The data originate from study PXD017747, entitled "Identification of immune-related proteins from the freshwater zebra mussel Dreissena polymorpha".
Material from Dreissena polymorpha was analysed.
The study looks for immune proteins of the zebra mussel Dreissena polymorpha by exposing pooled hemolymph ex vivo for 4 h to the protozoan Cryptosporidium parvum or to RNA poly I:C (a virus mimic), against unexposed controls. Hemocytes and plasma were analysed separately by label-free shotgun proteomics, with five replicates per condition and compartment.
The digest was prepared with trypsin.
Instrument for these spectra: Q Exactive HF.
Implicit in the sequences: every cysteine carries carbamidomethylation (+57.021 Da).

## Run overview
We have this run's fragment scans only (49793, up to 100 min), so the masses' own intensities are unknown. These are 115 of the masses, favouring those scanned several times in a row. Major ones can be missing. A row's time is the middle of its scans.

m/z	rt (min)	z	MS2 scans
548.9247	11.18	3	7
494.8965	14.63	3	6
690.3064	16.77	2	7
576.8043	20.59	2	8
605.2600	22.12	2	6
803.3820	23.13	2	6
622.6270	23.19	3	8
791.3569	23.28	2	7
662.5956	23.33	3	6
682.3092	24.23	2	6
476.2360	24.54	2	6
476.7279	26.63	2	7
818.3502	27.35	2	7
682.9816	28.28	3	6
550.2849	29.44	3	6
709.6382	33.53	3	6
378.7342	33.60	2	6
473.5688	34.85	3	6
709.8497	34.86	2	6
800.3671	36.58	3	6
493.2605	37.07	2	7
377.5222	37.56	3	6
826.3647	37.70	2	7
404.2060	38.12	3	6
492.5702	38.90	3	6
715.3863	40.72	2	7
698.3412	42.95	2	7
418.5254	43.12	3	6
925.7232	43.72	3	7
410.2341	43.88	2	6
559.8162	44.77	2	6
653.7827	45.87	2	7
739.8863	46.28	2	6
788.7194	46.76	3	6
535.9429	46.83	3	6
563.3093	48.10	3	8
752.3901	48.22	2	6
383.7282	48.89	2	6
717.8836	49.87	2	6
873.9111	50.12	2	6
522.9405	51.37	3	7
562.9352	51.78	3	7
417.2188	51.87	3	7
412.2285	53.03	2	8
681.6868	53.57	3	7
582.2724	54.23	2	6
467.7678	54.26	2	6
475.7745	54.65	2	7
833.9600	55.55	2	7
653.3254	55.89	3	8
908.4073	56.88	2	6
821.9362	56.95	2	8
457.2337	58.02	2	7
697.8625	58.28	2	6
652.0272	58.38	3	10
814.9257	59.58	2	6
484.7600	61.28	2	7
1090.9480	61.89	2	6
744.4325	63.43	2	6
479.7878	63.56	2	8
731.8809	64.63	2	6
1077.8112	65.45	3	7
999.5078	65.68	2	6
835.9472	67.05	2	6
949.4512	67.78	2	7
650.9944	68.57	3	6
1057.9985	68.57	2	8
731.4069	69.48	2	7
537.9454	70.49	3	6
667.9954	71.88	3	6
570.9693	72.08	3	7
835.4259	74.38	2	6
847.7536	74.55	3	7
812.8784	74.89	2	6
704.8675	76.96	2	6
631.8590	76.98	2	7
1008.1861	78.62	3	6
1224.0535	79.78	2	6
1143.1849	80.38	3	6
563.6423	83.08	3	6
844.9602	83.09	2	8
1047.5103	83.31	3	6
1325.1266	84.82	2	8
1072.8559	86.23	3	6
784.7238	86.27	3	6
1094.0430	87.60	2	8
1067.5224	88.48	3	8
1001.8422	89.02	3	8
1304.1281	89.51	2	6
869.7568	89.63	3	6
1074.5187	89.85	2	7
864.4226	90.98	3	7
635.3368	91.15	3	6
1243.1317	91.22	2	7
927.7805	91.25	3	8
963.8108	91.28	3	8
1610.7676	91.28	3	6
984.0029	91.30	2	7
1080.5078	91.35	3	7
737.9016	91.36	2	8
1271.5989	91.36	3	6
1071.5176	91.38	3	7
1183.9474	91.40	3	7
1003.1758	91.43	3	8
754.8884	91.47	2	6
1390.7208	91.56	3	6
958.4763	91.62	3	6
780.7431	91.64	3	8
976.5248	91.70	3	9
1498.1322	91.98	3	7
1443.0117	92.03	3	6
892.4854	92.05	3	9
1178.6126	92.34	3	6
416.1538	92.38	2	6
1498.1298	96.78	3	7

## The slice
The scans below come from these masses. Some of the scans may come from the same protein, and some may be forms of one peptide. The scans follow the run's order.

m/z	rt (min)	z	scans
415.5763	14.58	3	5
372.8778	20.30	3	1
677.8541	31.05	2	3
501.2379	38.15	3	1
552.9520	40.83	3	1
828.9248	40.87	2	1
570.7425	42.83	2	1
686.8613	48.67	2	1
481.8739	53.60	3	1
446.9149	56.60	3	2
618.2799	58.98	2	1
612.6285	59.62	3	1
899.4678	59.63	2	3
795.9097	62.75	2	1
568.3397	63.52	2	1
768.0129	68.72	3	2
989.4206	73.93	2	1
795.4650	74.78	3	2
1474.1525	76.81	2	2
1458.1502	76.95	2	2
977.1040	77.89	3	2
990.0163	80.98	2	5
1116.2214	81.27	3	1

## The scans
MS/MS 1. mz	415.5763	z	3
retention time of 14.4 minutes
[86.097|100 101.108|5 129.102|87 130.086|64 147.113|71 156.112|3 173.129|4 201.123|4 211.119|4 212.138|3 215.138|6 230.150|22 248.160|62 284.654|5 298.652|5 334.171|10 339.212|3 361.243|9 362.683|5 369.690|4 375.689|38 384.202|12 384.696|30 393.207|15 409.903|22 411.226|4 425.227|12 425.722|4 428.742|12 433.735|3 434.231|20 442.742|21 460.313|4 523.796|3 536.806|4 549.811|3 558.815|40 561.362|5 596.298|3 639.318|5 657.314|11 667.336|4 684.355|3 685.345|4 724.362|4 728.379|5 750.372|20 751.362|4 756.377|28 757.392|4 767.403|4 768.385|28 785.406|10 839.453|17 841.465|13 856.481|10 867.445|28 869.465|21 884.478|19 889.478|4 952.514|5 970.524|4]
Matched peaks: imm. L/I (86.097), y1-H2O (129.102), y1 (147.113), y1-NH3 (130.086), y2 (248.160), y10^2 (558.815), b7-NH3^2 (384.696), b7-NH3 (768.385), b8-NH3 (867.445), precursor-NH3^3 (409.903), y2-H2O (230.150), b8^2 (442.742), b8-NH3^2 (434.231), b8 (884.478), b7^2 (393.207), b7-H2O^2 (384.202), a8 (856.481), b7 (785.406), b6-NH3^2 (334.171), y3 (361.243), IT internal (215.138), b5-NH3^2 (298.652), y5 (561.362), a1 (101.108), b6-NH3 (667.336), y4 (460.313), b7-H2O (767.403), TV-CO internal (173.129), y8 (889.478), TV internal (201.123), b5-NH3 (596.298), b3-NH3 (339.212), b8-H2O^2 (433.735), b6 (684.355), b10^2 (549.811)
Putative IDs:
1. KARPCATVITK: very strong

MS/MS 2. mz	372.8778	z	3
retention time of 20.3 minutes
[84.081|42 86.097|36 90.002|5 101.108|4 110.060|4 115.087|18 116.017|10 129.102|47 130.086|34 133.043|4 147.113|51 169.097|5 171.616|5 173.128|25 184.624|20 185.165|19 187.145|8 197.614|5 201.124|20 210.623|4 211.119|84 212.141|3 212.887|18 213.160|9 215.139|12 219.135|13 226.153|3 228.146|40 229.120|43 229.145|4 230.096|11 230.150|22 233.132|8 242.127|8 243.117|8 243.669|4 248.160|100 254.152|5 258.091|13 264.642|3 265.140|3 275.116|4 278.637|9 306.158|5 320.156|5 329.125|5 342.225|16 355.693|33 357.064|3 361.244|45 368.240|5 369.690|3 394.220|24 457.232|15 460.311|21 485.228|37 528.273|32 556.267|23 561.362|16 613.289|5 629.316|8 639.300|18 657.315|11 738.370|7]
Against scan 1, the neutral mass is about 128.10 Da lighter. Recurring here: that scan's y1, y2, y3, y4 and y5. Moved by the same mass: that scan's b6 to 556.267 (b5 here), b7 to 657.315 (b6 here).
Matched peaks: y2 (248.160), b2-NH3 (211.119), y1 (147.113), y1-H2O (129.102), y3 (361.244), imm. K-NH3 (84.081), b2 (228.146), b4 (485.228), imm. L/I (86.097), y1-NH3 (130.086), a5 (528.273), TV-CO internal (173.128), b5 (556.267), y2-H2O (230.150), y4 (460.311), TV internal (201.124), VI-CO internal (185.165), b6-H2O (639.300), y5 (561.362), a4 (457.232), PC internal (258.091), IT internal (215.139), PC-CO internal (230.096), b6 (657.315), b5^2 (278.637), VI internal (213.160), b4^2 (243.117), a6 (629.316), IT-CO internal (187.145), b7-H2O (738.370), b6-H2O^2 (320.156), PCA internal (329.125), imm. K (101.108), imm. C(cam) (133.043), b7-H2O^2 (369.690)
Putative IDs:
1. ARPCATVITK: very strong

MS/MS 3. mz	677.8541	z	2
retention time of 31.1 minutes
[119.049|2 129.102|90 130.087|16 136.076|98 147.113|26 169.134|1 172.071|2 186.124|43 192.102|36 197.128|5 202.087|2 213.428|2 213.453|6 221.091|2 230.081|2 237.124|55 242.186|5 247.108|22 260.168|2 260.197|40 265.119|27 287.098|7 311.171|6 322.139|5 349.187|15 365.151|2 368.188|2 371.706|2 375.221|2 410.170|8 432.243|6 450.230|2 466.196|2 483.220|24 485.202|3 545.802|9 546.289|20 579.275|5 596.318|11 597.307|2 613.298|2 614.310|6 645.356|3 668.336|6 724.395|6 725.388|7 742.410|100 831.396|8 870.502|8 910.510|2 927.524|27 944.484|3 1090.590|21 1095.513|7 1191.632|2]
Matched peaks: y7 (742.410), imm. Y (136.076), y1-H2O (129.102), a2 (237.124), GK internal (186.124), y2 (260.197), y9 (927.524), b2 (265.119), y1 (147.113), PVNGD internal (483.220), b2-H2O (247.108), y10 (1090.590), y5 (546.289), y1-NH3 (130.087), YGK internal (349.187), y11^2 (596.318), y10^2 (545.802), y8 (870.502), b3-H2O (410.170), b10 (1095.513), NGD internal (287.098), y7-NH3 (725.388), y4 (432.243), y7-H2O (724.395), PVN internal (311.171), TYG internal (322.139), y2-H2O (242.186), PV internal (197.128), b4 (485.202), y6 (645.356), y11 (1191.632), YG internal (221.091), y7^2 (371.706), NG internal (172.071), y3 (375.221), y9-NH3 (910.510), b5 (613.298), PV-CO internal (169.134)
Putative IDs:
1. YTYGKPVNGDLK: very strong

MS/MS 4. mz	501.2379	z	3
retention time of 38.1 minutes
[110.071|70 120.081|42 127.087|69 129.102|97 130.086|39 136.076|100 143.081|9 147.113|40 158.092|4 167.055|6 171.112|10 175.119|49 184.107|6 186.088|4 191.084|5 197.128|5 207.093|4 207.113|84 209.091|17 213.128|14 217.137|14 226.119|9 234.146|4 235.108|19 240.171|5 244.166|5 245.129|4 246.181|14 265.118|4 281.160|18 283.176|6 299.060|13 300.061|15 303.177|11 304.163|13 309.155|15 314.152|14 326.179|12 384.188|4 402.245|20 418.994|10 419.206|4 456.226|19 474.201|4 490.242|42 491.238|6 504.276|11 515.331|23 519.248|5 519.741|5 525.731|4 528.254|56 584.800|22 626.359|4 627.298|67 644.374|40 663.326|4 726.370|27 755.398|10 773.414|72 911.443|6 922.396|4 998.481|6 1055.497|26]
Matched peaks: imm. H (110.071), y4 (627.298), y9^2 (528.254), y1 (175.119), y3 (490.242), y5 (726.370), y9 (1055.497), y7^2 (456.226), y4^2 (314.152), y2 (304.163), y7 (911.443), y8-NH3^2 (491.238), y8 (998.481), y9-NH3^2 (519.741), y9-H2O^2 (519.248), y6-NH3^2 (419.206), y1-NH3 (158.092)
Putative IDs:
1. MVSEGSGQVHWER: strong

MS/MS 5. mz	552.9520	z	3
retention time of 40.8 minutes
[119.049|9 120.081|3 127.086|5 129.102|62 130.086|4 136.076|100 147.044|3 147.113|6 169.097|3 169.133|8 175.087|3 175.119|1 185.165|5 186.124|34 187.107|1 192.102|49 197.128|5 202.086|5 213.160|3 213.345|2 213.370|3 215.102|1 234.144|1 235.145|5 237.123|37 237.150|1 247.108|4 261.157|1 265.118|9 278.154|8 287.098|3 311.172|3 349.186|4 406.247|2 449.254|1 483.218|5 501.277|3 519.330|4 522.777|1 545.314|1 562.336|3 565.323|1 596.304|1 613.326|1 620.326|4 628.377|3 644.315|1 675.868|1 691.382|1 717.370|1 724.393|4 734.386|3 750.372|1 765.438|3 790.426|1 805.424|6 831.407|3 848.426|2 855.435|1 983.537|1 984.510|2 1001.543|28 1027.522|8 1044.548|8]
Matched peaks: imm. Y (136.076), y1-H2O (129.102), a2 (237.123), b2 (265.118), y9-NH3 (1027.522), y9 (1044.548), y2 (278.154), y1 (147.113), PVNGD internal (483.218), b2-H2O (247.108), y1-NH3 (130.086), YGK internal (349.186), PVN internal (311.172), y7-NH3 (831.407), y4 (562.336), NGD internal (287.098), y6 (734.386), y7 (848.426), y3 (449.254), y4-NH3 (545.314), y9^2 (522.777), PVNGDL internal (596.304)
Putative IDs:
1. YTYGKPVNGDLK[+43.0058]MK: weak
2. YTYGK[+43.0058]PVNGDLKMK: very weak

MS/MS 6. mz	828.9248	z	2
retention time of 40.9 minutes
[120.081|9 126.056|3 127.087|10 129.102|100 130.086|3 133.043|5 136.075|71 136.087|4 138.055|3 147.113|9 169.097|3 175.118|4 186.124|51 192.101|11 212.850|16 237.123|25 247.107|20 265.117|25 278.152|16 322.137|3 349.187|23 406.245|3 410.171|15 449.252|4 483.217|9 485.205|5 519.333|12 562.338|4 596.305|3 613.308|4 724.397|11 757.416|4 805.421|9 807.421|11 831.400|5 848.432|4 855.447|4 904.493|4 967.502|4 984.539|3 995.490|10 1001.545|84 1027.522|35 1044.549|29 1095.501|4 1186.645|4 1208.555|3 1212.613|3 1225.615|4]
Against scan 3, this peptide measures about 302.14 Da heavier. Shared peaks include that scan's b2, b4, b5, b10 and y1. Shifted by that mass: that scan's y2 to 562.338 (y4 here), y5 to 848.432 (y7 here), y7 to 1044.549 (y9 here).
Matched peaks: y1-H2O (129.102), imm. Y (136.075), y9-NH3 (1027.522), y9 (1044.549), a2 (237.123), b2 (265.117), YGK internal (349.187), b2-H2O (247.107), y2 (278.152), b3-H2O (410.171), PVNGD internal (483.217), y1 (147.113), b4 (485.205), y7-NH3 (831.400), y4 (562.338), y3 (449.252), b5 (613.308), b10 (1095.501), y7 (848.432), y1-NH3 (130.086), TYG internal (322.137), PVNGDL internal (596.305)
Putative IDs:
1. YTYGKPVNGDLK[+43.0058]MK: moderate
2. YTYGK[+43.0058]PVNGDLKMK: very weak

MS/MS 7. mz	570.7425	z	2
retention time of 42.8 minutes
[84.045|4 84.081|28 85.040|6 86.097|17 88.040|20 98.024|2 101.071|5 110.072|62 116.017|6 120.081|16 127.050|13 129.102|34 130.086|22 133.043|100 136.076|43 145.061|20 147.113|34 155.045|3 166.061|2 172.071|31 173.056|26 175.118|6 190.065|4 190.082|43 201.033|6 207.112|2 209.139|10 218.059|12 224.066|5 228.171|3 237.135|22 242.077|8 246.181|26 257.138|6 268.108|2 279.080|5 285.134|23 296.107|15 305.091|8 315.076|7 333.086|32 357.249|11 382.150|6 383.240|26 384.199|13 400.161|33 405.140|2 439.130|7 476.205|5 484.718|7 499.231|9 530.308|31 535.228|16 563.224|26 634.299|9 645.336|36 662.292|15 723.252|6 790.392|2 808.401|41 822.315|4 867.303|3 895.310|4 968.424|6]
Matched peaks: imm. C(cam) (133.043), imm. H (110.072), imm. Y (136.076), y6 (808.401), y5 (645.336), y1-H2O (129.102), y1 (147.113), DFH internal (400.161), b3 (333.086), y4 (530.308), imm. K-NH3 (84.081), b2 (173.056), YDFH internal (563.224), y2 (246.181), y3 (383.240), FH internal (285.134), y1-NH3 (130.086), HV internal (237.135), a2 (145.061), a1 (88.040), imm. F (120.081), GC internal (218.059), HV-CO internal (209.139), DFHV internal (499.231), a3 (305.091), CYD internal (439.130), y7^2 (484.718), b3-H2O (315.076), FH-CO internal (257.138), y7 (968.424), y7-NH3^2 (476.205), GC-CO internal (190.065), b7 (895.310), y2-H2O (228.171), b2-H2O (155.045), a7 (867.303), y6-H2O (790.392)
Putative IDs:
1. DGCYDFHVK: very strong

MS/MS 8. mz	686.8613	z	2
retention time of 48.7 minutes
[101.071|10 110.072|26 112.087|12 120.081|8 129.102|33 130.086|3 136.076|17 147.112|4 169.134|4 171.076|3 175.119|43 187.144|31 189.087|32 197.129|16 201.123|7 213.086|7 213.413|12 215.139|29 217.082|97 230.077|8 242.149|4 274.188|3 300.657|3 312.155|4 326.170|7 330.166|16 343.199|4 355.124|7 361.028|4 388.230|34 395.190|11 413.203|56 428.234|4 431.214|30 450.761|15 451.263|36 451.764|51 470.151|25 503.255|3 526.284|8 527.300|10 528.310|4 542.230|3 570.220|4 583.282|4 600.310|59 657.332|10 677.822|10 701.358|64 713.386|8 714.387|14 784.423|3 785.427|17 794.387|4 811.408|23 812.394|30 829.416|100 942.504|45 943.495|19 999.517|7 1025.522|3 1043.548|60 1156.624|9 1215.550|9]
Matched peaks: y7 (829.416), b2 (217.082), y6 (701.358), y9 (1043.548), y5 (600.310), b4-H2O (413.203), y8 (942.504), y1 (175.119), y3 (388.230), a2 (189.087), IT-CO internal (187.144), y7-NH3 (812.394), b4 (431.214), IT internal (215.139), y7-H2O (811.408), b3 (330.166), IT-H2O internal (197.129), imm. R-NH3 (112.087), imm. Q (101.071), y10 (1156.624), DN internal (230.077), b5-H2O (526.284), PD internal (213.086), y5-NH3 (583.282), b3-H2O (312.155), TIQ internal (343.199), IQ internal (242.149), y4 (503.255), y2 (274.188)
Putative IDs:
1. SEITIQTPDNVR: very strong

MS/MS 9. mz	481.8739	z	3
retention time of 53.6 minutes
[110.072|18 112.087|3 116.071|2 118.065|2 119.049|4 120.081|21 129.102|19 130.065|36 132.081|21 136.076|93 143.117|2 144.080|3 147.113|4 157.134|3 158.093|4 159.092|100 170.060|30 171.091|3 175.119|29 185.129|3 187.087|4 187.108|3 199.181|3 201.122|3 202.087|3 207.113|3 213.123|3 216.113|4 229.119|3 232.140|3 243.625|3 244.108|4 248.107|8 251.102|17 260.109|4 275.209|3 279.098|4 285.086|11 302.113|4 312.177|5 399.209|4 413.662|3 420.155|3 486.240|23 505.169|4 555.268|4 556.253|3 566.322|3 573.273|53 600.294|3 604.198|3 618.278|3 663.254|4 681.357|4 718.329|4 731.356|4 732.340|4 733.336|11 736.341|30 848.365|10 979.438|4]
Matched peaks: imm. W (159.092), imm. Y (136.076), y5 (573.273), y6 (736.341), y1 (175.119), y4 (486.240), imm. H (110.072), YS internal (251.102), y2 (312.177), y8 (979.438), GW internal (244.108), GW-CO internal (216.113), b2 (302.113), y1-NH3 (158.093), y3 (399.209), y5-H2O (555.268), y6-H2O (718.329), DY internal (279.098), imm. R-NH3 (112.087), y5-NH3 (556.253), y4^2 (243.625)
Putative IDs:
1. WDYGWYSSSHR: very strong

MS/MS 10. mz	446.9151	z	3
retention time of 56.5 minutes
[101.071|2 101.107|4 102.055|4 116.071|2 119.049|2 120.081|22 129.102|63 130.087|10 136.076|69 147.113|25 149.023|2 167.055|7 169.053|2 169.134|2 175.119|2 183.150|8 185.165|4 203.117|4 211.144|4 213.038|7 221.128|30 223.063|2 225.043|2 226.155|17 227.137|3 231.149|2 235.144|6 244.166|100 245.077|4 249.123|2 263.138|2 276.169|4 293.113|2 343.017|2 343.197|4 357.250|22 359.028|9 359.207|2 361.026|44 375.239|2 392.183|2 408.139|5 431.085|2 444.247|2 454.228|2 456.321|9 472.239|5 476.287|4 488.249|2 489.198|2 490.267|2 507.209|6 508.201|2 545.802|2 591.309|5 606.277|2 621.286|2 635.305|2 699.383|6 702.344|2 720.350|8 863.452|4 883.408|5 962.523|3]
Matched peaks: y2 (244.166), imm. Y (136.076), y1-H2O (129.102), a2 (221.128), y1 (147.113), imm. F (120.081), y3 (357.250), y2-H2O (226.155), y1-NH3 (130.087), y4 (456.321), LP-CO internal (183.150), b6 (720.350), YV-CO internal (235.144), VDEY internal (507.209), DEY internal (408.139), KVDE internal (472.239), b5 (591.309), b7 (883.408), FK internal (276.169), imm. K (101.107), b4 (476.287), DE internal (245.077), imm. E (102.055), y7 (863.452), LP internal (211.144), KVD internal (343.197), y8 (962.523), y2-NH3 (227.137), FKVD internal (490.267), YV internal (263.138), b2 (249.123), b6-H2O (702.344), EY internal (293.113), y9^2 (545.802), b3-H2O (359.207), FKV internal (375.239), EYV internal (392.183)
Putative IDs:
1. TFKVDEYVLPK: very strong

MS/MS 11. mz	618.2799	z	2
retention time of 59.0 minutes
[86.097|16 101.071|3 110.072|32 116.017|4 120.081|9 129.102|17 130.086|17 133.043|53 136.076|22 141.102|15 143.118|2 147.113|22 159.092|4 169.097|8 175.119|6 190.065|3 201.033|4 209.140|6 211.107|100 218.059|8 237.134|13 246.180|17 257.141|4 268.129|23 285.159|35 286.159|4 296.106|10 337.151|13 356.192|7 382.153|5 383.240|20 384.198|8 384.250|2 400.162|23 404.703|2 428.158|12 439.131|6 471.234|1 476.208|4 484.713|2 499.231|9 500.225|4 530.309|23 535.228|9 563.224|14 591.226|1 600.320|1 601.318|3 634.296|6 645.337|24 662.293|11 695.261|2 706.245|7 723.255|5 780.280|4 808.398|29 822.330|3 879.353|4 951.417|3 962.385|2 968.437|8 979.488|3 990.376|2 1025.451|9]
Against scan 7, this peptide measures about 95.07 Da heavier. Shared peaks include that scan's y1, y2, y3, y4, y5, y6, y7 and y7^2. Moved by the same mass: that scan's b2 to 268.129 (b3 here), b3 to 428.158 (b4 here), b7 to 990.376 (b8 here).
Matched peaks: b2 (211.107), imm. C(cam) (133.043), imm. H (110.072), y6 (808.398), y5 (645.337), a4 (400.162), y4 (530.309), b3 (268.129), y1 (147.113), imm. Y (136.076), y3 (383.240), y1-H2O (129.102), y2 (246.180), y1-NH3 (130.086), imm. L/I (86.097), a5 (563.224), HV internal (237.134), b4 (428.158), y8 (1025.451), DFHV internal (499.231), imm. F (120.081), y7 (968.437), GC internal (218.059), b6 (706.245), HV-CO internal (209.140), CYD internal (439.131), y7-NH3^2 (476.208), GC-CO internal (190.065), y6^2 (404.703), a8 (962.385), y7^2 (484.713), b8 (990.376), b5 (591.226)
Putative IDs:
1. ID[-18.0106]GCYDFHVK: strong

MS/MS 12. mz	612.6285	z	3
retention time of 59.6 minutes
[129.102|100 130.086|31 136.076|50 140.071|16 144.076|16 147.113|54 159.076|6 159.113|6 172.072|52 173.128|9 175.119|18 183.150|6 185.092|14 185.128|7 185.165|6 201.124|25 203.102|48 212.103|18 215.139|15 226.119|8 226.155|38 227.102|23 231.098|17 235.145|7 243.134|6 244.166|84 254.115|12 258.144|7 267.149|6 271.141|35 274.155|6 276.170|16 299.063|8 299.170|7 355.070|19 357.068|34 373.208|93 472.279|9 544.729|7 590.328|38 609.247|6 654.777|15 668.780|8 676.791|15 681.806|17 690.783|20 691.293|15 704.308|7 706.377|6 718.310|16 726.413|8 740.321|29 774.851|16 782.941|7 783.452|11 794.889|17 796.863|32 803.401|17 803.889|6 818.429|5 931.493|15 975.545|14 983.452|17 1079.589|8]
Matched peaks: y1-H2O (129.102), y2 (244.166), y1 (147.113), imm. Y (136.076), a2 (203.102), y2-H2O (226.155), b13^2 (796.863), y1-NH3 (130.086), b12^2 (740.321), b11^2 (690.783), y13-NH3^2 (794.889), y8-NH3 (983.452), y13^2 (803.401), b2 (231.098), b6-NH3 (691.293), b9^2 (544.729), b10^2 (609.247)
Putative IDs:
1. TETQTFKVDEYVLPK plus a calcium ion in place of two protons (+37.947 Da), site not determined: strong

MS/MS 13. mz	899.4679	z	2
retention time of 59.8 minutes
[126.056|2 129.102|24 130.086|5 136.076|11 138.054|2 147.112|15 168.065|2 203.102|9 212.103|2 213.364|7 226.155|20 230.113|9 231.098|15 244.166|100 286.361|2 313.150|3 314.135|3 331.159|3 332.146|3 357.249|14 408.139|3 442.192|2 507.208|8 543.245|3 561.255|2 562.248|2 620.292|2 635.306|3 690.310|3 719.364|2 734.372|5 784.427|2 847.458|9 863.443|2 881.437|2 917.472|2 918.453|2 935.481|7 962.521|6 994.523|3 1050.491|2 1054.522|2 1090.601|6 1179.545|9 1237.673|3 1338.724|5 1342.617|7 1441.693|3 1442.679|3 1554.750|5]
Against scan 12, this peptide measures about 37.94 Da lighter. Recurring here: that scan's b2, y1 and y2. Shifted by that mass, divided by the ion's charge: scan 12's y13^2 to 784.427.
Matched peaks: y2 (244.166), y1-H2O (129.102), y2-H2O (226.155), y1 (147.112), b2 (231.098), y3 (357.249), imm. Y (136.076), a2 (203.102), TQ internal (230.113), b10 (1179.545), VDEY internal (507.208), b11 (1342.617), b8 (935.481), y8 (962.521), y9 (1090.601), b13 (1554.750), y11 (1338.724), y1-NH3 (130.086), b3-H2O (314.135), b3 (332.146), y10 (1237.673), b5-H2O (543.245), TQT internal (331.159), TQT-H2O internal (313.150), DEY internal (408.139), b12 (1441.693), b6-H2O (690.310), b8-NH3 (918.453), y7 (863.443), TQ-H2O internal (212.103), b4-H2O (442.192), b8-H2O (917.472), b5 (561.255), b9 (1050.491), y13^2 (784.427)
Putative IDs:
1. TETQTFKVDEYVLPK: very strong

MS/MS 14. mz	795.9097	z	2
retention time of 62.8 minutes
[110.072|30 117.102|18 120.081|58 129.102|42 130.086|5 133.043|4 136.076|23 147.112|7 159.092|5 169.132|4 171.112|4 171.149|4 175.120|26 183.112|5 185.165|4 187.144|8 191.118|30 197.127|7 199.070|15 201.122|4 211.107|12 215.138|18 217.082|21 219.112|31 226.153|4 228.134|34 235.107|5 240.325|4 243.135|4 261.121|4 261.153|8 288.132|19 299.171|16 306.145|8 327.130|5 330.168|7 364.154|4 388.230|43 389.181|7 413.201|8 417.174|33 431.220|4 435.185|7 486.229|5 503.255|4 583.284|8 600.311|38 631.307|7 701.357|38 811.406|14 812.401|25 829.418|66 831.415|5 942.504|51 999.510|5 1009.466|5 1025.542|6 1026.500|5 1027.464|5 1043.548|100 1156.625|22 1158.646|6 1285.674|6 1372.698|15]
Relative to scan 8, the neutral mass is about 218.10 Da heavier. Recurring here: scan 8's y3, y4, y5, y6, y7, y8, y9 and y10. Shifted by that mass: that scan's b2 to 435.185 (b4 here).
Matched peaks: y9 (1043.548), y7 (829.418), imm. F (120.081), y8 (942.504), y3 (388.230), y5 (600.311), y6 (701.357), b4-H2O (417.174), b2 (219.112), a2 (191.118), y1 (175.120), y7-NH3 (812.401), y10 (1156.625), SE internal (217.082), b3-H2O (288.132), IT internal (215.138), SE-H2O internal (199.070), y12 (1372.698), y7-H2O (811.406), b3 (306.145), y5-NH3 (583.284), IT-CO internal (187.144), b6-H2O (631.307), SEI internal (330.168), b4 (435.185), IT-H2O internal (197.127), y9-H2O (1025.542), y11 (1285.674), y4-NH3 (486.229), PDN internal (327.130), FS internal (235.107), EI internal (243.135), y4 (503.255)
Putative IDs:
1. AFSEITIQTPDNVR: very strong

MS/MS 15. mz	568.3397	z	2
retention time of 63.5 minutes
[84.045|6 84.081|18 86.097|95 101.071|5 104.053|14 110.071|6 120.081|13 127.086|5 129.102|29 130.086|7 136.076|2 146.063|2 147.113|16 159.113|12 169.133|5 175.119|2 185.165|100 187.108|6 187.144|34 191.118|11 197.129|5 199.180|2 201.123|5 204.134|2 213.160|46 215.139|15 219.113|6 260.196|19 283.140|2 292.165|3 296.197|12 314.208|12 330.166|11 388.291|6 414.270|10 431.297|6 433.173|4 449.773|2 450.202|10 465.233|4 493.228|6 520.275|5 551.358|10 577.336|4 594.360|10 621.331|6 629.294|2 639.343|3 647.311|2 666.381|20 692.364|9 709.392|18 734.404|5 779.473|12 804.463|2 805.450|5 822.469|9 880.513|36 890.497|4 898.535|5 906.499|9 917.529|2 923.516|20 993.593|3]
Matched peaks: a2 (185.165), imm. L/I (86.097), b2 (213.160), LT-CO internal (187.144), y1-H2O (129.102), y7 (923.516), y2 (260.196), y5 (709.392), imm. K-NH3 (84.081), y1 (147.113), LT internal (215.139), b3 (314.208), b3-H2O (296.197), TID internal (330.166), y4 (594.360), y3-NH3 (414.270), y7-NH3 (906.499), y6 (822.469), y5-NH3 (692.364), y1-NH3 (130.086), TIDY internal (493.228), y3 (431.297), LT-H2O internal (197.129), y6-NH3 (805.450), y4-NH3 (577.336), imm. Y (136.076), y6-H2O (804.463)
Putative IDs:
1. VLTIDYK[+43.0058]LK: strong

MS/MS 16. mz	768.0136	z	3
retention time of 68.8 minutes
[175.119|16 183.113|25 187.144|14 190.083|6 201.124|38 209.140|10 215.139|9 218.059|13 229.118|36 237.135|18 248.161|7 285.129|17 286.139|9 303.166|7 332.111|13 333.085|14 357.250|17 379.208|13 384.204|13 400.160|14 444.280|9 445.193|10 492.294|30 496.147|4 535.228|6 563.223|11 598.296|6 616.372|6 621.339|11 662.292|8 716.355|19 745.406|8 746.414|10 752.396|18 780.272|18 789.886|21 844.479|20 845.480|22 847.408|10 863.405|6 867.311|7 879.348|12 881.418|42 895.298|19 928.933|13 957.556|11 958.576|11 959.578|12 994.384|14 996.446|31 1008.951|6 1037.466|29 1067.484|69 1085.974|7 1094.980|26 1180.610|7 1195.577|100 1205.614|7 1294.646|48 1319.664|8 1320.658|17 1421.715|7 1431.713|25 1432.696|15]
Matched peaks: y10 (1195.577), y9 (1067.484), y11 (1294.646), y7 (881.418), a2 (201.124), b2 (229.118), y8 (996.446), y4 (492.294), y17^2 (1037.466), y18^2 (1094.980), y12 (1431.713), y13^2 (789.886), y12^2 (716.355), HV internal (237.135), y1 (175.119), DFH internal (400.160), DGC internal (333.085), y3 (379.208), y15^2 (928.933), GC internal (218.059), FHV internal (384.204), y5 (621.339), YDFH internal (563.223), y14^2 (847.408), HV-CO internal (209.140), b3 (286.139), y18-H2O^2 (1085.974), y16^2 (1008.951), y7-H2O (863.405), y10^2 (598.296), DGCY internal (496.147)
Putative IDs:
1. IDGCYDFHVKADEMELGFR: very strong
Apparently also in the isolation window: LTDDMIVETASPLK, charge 2, m/z 766.90; its peaks: b2 (215.139), y3 (357.250), y4 (444.280), b4 (445.193), y7 (745.406), y8 (844.479), y9 (957.556)

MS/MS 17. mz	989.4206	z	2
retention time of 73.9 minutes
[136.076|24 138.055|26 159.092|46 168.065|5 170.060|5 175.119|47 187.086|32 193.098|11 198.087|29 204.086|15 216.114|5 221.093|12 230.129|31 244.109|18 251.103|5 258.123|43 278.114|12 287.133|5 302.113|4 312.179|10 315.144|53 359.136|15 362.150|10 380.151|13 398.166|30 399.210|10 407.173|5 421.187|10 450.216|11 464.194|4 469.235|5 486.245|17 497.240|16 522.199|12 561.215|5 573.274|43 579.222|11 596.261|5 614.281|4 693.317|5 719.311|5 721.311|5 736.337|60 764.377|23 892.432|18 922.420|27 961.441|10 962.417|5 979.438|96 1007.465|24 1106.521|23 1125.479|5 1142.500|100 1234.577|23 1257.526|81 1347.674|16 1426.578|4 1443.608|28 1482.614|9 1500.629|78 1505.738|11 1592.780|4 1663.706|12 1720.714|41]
Relative to scan 9, this peptide measures about 534.23 Da heavier. Shared peaks include that scan's y1, y2, y3, y4, y5, y6 and y8.
Matched peaks: y9 (1142.500), y8 (979.438), y10 (1257.526), y12 (1500.629), y6 (736.337), b3 (315.144), y1 (175.119), imm. W (159.092), y5 (573.274), b2 (258.123), y14 (1720.714), a2 (230.129), y11 (1443.608), y7 (922.420), imm. Y (136.076), WG internal (244.109), y4 (486.245), GWD internal (359.136), y13 (1663.706), GYG internal (278.114), YGWD internal (522.199), GY internal (221.093), GY-CO internal (193.098), y2 (312.179), y3 (399.210), y12-H2O (1482.614), y9-NH3 (1125.479), WGY internal (407.173), WG-CO internal (216.114), YS internal (251.103), y6-NH3 (719.311), y8-NH3 (962.417), a6 (693.317), b6 (721.311), WD internal (302.113), WGYG internal (464.194), y11-NH3 (1426.578)
Putative IDs:
1. AWGYGWDYGWYSSSHR: very strong
Apparently also in the isolation window: LDTGSGTLQVDQPFVMDR, charge 2, m/z 989.98; its peaks: y3 (421.187), y6 (764.377), y7 (892.432), y8 (1007.465), y11 (1347.674), y13 (1505.738), y14 (1592.780)

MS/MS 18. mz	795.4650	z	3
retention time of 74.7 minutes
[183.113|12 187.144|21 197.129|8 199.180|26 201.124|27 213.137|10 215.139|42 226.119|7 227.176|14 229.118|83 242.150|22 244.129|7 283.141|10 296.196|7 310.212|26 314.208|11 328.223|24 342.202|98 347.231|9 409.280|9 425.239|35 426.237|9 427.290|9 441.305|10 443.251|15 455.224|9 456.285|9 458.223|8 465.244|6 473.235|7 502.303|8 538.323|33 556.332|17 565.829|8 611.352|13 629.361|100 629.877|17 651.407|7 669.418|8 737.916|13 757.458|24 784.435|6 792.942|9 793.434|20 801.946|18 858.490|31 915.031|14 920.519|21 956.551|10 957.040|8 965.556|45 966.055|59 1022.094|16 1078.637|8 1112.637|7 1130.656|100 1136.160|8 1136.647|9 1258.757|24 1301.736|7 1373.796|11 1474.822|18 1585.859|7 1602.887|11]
Matched peaks: y6 (629.361), y10 (1130.656), b3 (342.202), b2 (229.118), y17^2 isotope (966.055), y17^2 (965.556), IT internal (215.139), b5-H2O (538.323), y15^2 (858.490), a2 (201.124), LI-CO internal (199.180), LIT-H2O internal (310.212), y11 (1258.757), y7 (757.458), LIT internal (328.223), IQ internal (242.150), y8 (920.519), IT-CO internal (187.144), y14-NH3^2 (793.434), y13 (1474.822), y14^2 (801.946), b5 (556.332), y11^2 (629.877), y18^2 (1022.094), DLIT internal (443.251), y16^2 (915.031), LI internal (227.176), y6-H2O (611.352), y13^2 (737.916), a3 (314.208), y12 (1373.796), y14 (1602.887), PGQ internal (283.141), LITL internal (441.305), y17-H2O^2 (956.551), y3 (347.231), TLIQ internal (456.285), y14-H2O^2 (792.942), y10^2 (565.829), y19^2 (1078.637), b6 (669.418), KPIY internal (502.303), IQTD internal (458.223), y17-NH3^2 (957.040), IT-H2O internal (197.129), y20^2 (1136.160), y10-H2O (1112.637), y14-NH3 (1585.859), b6-H2O (651.407), QTDK internal (473.235), DK internal (244.129)
Putative IDs:
1. IDLITLIQTDKPIYKPGQTVK: very strong

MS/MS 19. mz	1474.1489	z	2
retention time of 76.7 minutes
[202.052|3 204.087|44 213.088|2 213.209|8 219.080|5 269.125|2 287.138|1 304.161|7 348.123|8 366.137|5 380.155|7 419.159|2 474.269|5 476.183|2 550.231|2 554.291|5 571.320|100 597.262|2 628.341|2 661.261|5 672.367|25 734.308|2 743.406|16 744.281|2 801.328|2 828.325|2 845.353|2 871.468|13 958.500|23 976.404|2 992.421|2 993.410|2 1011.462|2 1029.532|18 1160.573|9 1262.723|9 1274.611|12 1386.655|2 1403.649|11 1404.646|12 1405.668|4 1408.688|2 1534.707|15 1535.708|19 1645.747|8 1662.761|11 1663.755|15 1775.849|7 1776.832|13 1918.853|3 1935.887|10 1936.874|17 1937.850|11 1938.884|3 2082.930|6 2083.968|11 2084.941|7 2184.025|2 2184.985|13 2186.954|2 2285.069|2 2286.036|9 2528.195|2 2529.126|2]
Matched peaks: y5 (571.320), y17 (1937.850), b3 (348.123), y18 (2084.941), y2 (304.161), y5-NH3 (554.291), b7 (661.261), b2 (219.080), y4 (474.269), b4 (419.159), b10-NH3 (993.410), b9-H2O (845.353), b10-H2O (992.421), y23 (2529.126), b7-CH4SO (597.262), b5 (476.183), y2-NH3 (287.138)
Putative IDs:
1. AM[+15.9949]EAGGQTTFCLQM[+15.9949]ENMASQASPGIER: weak
2. AM[+15.9949]EAGGQTTFCLQMENM[+15.9949]ASQASPGIER: very weak

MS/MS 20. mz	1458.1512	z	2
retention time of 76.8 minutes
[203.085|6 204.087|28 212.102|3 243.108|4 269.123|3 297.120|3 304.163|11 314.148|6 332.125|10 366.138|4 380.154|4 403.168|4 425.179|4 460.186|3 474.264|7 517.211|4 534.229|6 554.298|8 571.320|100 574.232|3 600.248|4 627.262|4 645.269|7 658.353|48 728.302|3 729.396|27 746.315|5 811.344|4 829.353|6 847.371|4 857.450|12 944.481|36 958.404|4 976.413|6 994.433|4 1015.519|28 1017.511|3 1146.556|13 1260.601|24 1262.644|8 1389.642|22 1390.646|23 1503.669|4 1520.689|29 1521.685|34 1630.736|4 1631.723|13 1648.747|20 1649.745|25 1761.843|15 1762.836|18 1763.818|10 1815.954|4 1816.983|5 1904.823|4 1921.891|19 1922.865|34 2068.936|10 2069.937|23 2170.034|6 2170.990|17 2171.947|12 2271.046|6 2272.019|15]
Matched peaks: y5 (571.320), y6 (658.353), y9 (944.481), y14 isotope (1521.685), y14 (1520.689), y10 (1015.519), y7 (729.396), y15 isotope (1649.745), y12 (1260.601), y13 isotope (1390.646), y18 isotope (2069.937), y13 (1389.642), y15 (1648.747), y16 isotope (1762.836), y16 (1761.843), y15-NH3 (1631.723), y11 (1146.556), y8 (857.450), y2 (304.163), b3 (332.125), y18 (2068.936), y5-NH3 (554.298), y4 (474.264), b7 (645.269), b2 (203.085), y20 (2271.046), b9-H2O (829.353), AGGQ internal (314.148), b10-H2O (976.413), b8 (746.315), b7-H2O (627.262), b10 (994.433), b9 (847.371), y15-H2O (1630.736), y14-NH3 (1503.669), b4 (403.168), b6 (517.211), GGQ internal (243.108), y17-NH3 (1904.823), b5 (460.186), b8-H2O (728.302)
Putative IDs:
1. AMEAGGQTTFCLQMENMASQASPGIER: strong

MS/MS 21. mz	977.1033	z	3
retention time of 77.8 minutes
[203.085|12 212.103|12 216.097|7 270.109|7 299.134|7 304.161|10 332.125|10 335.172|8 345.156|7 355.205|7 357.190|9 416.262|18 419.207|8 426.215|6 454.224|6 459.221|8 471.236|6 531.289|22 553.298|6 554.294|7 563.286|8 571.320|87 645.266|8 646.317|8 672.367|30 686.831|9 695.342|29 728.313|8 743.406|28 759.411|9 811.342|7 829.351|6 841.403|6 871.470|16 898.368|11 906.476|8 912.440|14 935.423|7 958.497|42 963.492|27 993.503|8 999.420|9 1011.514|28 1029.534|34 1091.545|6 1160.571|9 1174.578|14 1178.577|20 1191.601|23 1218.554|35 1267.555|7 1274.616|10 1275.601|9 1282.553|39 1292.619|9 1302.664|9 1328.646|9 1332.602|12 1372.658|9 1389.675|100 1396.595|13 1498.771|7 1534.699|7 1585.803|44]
Matched peaks: -
Putative IDs: no peptide assigned

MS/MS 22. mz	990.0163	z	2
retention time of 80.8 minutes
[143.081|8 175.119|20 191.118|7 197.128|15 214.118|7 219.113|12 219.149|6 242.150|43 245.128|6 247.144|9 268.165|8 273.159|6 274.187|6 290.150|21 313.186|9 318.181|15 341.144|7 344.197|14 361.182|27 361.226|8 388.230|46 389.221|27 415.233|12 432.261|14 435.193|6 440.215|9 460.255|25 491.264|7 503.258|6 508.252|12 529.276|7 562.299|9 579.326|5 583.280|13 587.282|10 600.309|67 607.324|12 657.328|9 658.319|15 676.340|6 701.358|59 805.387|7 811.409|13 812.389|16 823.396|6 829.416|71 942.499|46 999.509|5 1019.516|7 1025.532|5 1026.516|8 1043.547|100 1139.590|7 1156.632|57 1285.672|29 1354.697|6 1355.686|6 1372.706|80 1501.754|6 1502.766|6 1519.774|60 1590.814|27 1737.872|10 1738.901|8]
Against scan 14, this peptide measures about 388.21 Da heavier. Recurring here: that scan's y5, y6, y7, y8, y9, y10, y11 and y12. Shifted by that mass: scan 14's b2 to 607.324 (b6 here), b4 to 823.396 (b8 here).
Matched peaks: y9 (1043.547), y12 (1372.706), y7 (829.416), y5 (600.309), y13 (1519.774), y6 (701.358), y10 (1156.632), y3 (388.230), y8 (942.499), b3 (242.150), y11 (1285.672), y14 (1590.814), b4 (389.221), b5 (460.255), y1 (175.119), y7-NH3 (812.389), AVF internal (318.181), a5 (432.261), y5-NH3 (583.280), y7-H2O (811.409), FA internal (219.113), b6 (607.324), y15 (1737.872), VF internal (247.144), y9-NH3 (1026.516), a4 (361.226), b2 (143.081), b8-H2O (805.387), FA-CO internal (191.118), b10-H2O (1019.516), NV internal (214.118), b8 (823.396), b7-H2O (676.340), y13-H2O isotope (1502.766), y2 (274.187), y13-H2O (1501.754), y4 (503.258), y12-NH3 (1355.686), y12-H2O (1354.697), VF-CO internal (219.149), y9-H2O (1025.532), a6 (579.326)
Putative IDs:
1. AAVFAFSEITIQTPDNVR: very strong

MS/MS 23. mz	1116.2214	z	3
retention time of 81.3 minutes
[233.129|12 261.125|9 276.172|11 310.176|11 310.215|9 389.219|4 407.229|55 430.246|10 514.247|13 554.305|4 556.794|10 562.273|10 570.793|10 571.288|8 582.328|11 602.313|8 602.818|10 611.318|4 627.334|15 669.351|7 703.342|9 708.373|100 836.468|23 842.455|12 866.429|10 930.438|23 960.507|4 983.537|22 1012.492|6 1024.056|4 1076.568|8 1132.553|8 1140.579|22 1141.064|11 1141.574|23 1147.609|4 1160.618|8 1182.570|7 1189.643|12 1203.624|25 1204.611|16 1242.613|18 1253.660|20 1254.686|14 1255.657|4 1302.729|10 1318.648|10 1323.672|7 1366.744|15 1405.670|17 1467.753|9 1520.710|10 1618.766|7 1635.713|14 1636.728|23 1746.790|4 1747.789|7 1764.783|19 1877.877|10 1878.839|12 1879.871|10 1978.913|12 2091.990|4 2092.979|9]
Matched peaks: y6 (708.373), y3 (407.229), y10 (1203.624), b9 (930.438), y7 (836.468), b11 isotope (1141.574), y8 (983.537), b11 (1140.579), b12 (1253.660), y15 (1764.783), y12 (1405.670), b13 (1366.744), b12^2 (627.334), b10^2 (514.247), y17 (1978.913), PY-CO internal (233.129), b6 (582.328), y2 (310.176), FK internal (276.172), y16 (1877.877), b11^2 (570.793), y13 (1520.710), y10^2 isotope (602.818), y11 (1318.648), b11-NH3^2 (562.273), FKPG internal (430.246), y12^2 (703.342), y18 isotope (2092.979), PY internal (261.125), y10^2 (602.313), b7 (669.351), y15-H2O isotope (1747.789), y18 (2091.990), y3-H2O (389.219), y15-H2O (1746.790), y4 (554.305), y5 (611.318)
Putative IDs:
1. KEGPGLSM[+15.9949]NPLLLTLEDDSDGYFKPGFPYK at M+2: very strong

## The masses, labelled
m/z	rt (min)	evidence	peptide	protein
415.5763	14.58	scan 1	KARPCATVITK	Alpha-2-macroglobulin (A0A9D4K7I7)
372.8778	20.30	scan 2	ARPCATVITK	Alpha-2-macroglobulin (A0A9D4K7I7)
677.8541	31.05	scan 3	YTYGKPVNGDLK	Alpha-2-macroglobulin (A0A9D4K7I7)
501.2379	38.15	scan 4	MVSEGSGQVHWER	a variant or close relative of Alpha-2-macroglobulin (A0A9D4K7I7)
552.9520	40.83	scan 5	YTYGKPVNGDLK[+43.0058]MK (only a guess)	Alpha-2-macroglobulin (A0A9D4K7I7), if the peptide is right
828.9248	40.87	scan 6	YTYGKPVNGDLK[+43.0058]MK (site uncertain)	Alpha-2-macroglobulin (A0A9D4K7I7)
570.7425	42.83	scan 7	DGCYDFHVK	Alpha-2-macroglobulin (A0A9D4K7I7)
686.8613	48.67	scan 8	SEITIQTPDNVR	Alpha-2-macroglobulin (A0A9D4K7I7)
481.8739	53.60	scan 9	WDYGWYSSSHR	Alpha-2-macroglobulin (A0A9D4K7I7)
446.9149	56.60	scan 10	TFKVDEYVLPK	Alpha-2-macroglobulin (A0A9D4K7I7)
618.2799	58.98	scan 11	ID[-18.0106]GCYDFHVK	Alpha-2-macroglobulin (A0A9D4K7I7)
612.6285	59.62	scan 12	TETQTFKVDEYVLPK, carrying a calcium ion in place of two protons (+37.947 Da) at an undetermined site	Alpha-2-macroglobulin (A0A9D4K7I7)
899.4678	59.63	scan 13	TETQTFKVDEYVLPK	Alpha-2-macroglobulin (A0A9D4K7I7)
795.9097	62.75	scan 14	AFSEITIQTPDNVR	Alpha-2-macroglobulin (A0A9D4K7I7)
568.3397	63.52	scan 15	VLTIDYK[+43.0058]LK	Alpha-2-macroglobulin (A0A9D4K7I7)
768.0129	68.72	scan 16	IDGCYDFHVKADEMELGFR	Alpha-2-macroglobulin (A0A9D4K7I7)
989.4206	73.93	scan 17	AWGYGWDYGWYSSSHR	Alpha-2-macroglobulin (A0A9D4K7I7)
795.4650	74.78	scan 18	IDLITLIQTDKPIYKPGQTVK	Alpha-2-macroglobulin (A0A9D4K7I7)
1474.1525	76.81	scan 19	AM[+15.9949]EAGGQTTFCLQM[+15.9949]ENMASQASPGIER (site uncertain)	Alpha-2-macroglobulin (A0A9D4K7I7)
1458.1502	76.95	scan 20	AMEAGGQTTFCLQMENMASQASPGIER	Alpha-2-macroglobulin (A0A9D4K7I7)
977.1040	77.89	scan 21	unlabelled	-
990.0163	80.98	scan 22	AAVFAFSEITIQTPDNVR	Alpha-2-macroglobulin (A0A9D4K7I7)
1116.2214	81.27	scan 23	KEGPGLSM[+15.9949]NPLLLTLEDDSDGYFKPGFPYK at M+2	Alpha-2-macroglobulin (A0A9D4K7I7)

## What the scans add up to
- Scans 1, 2, 3, 4, 6, 7, 8, 9, 10, 11, 12, 13, 14, 15, 16, 17, 18, 19, 20, 22 and 23: 19 peptides of Alpha-2-macroglobulin (DPMN_107739, A0A9D4K7I7) or of its close relatives. Scan 5 may belong here too.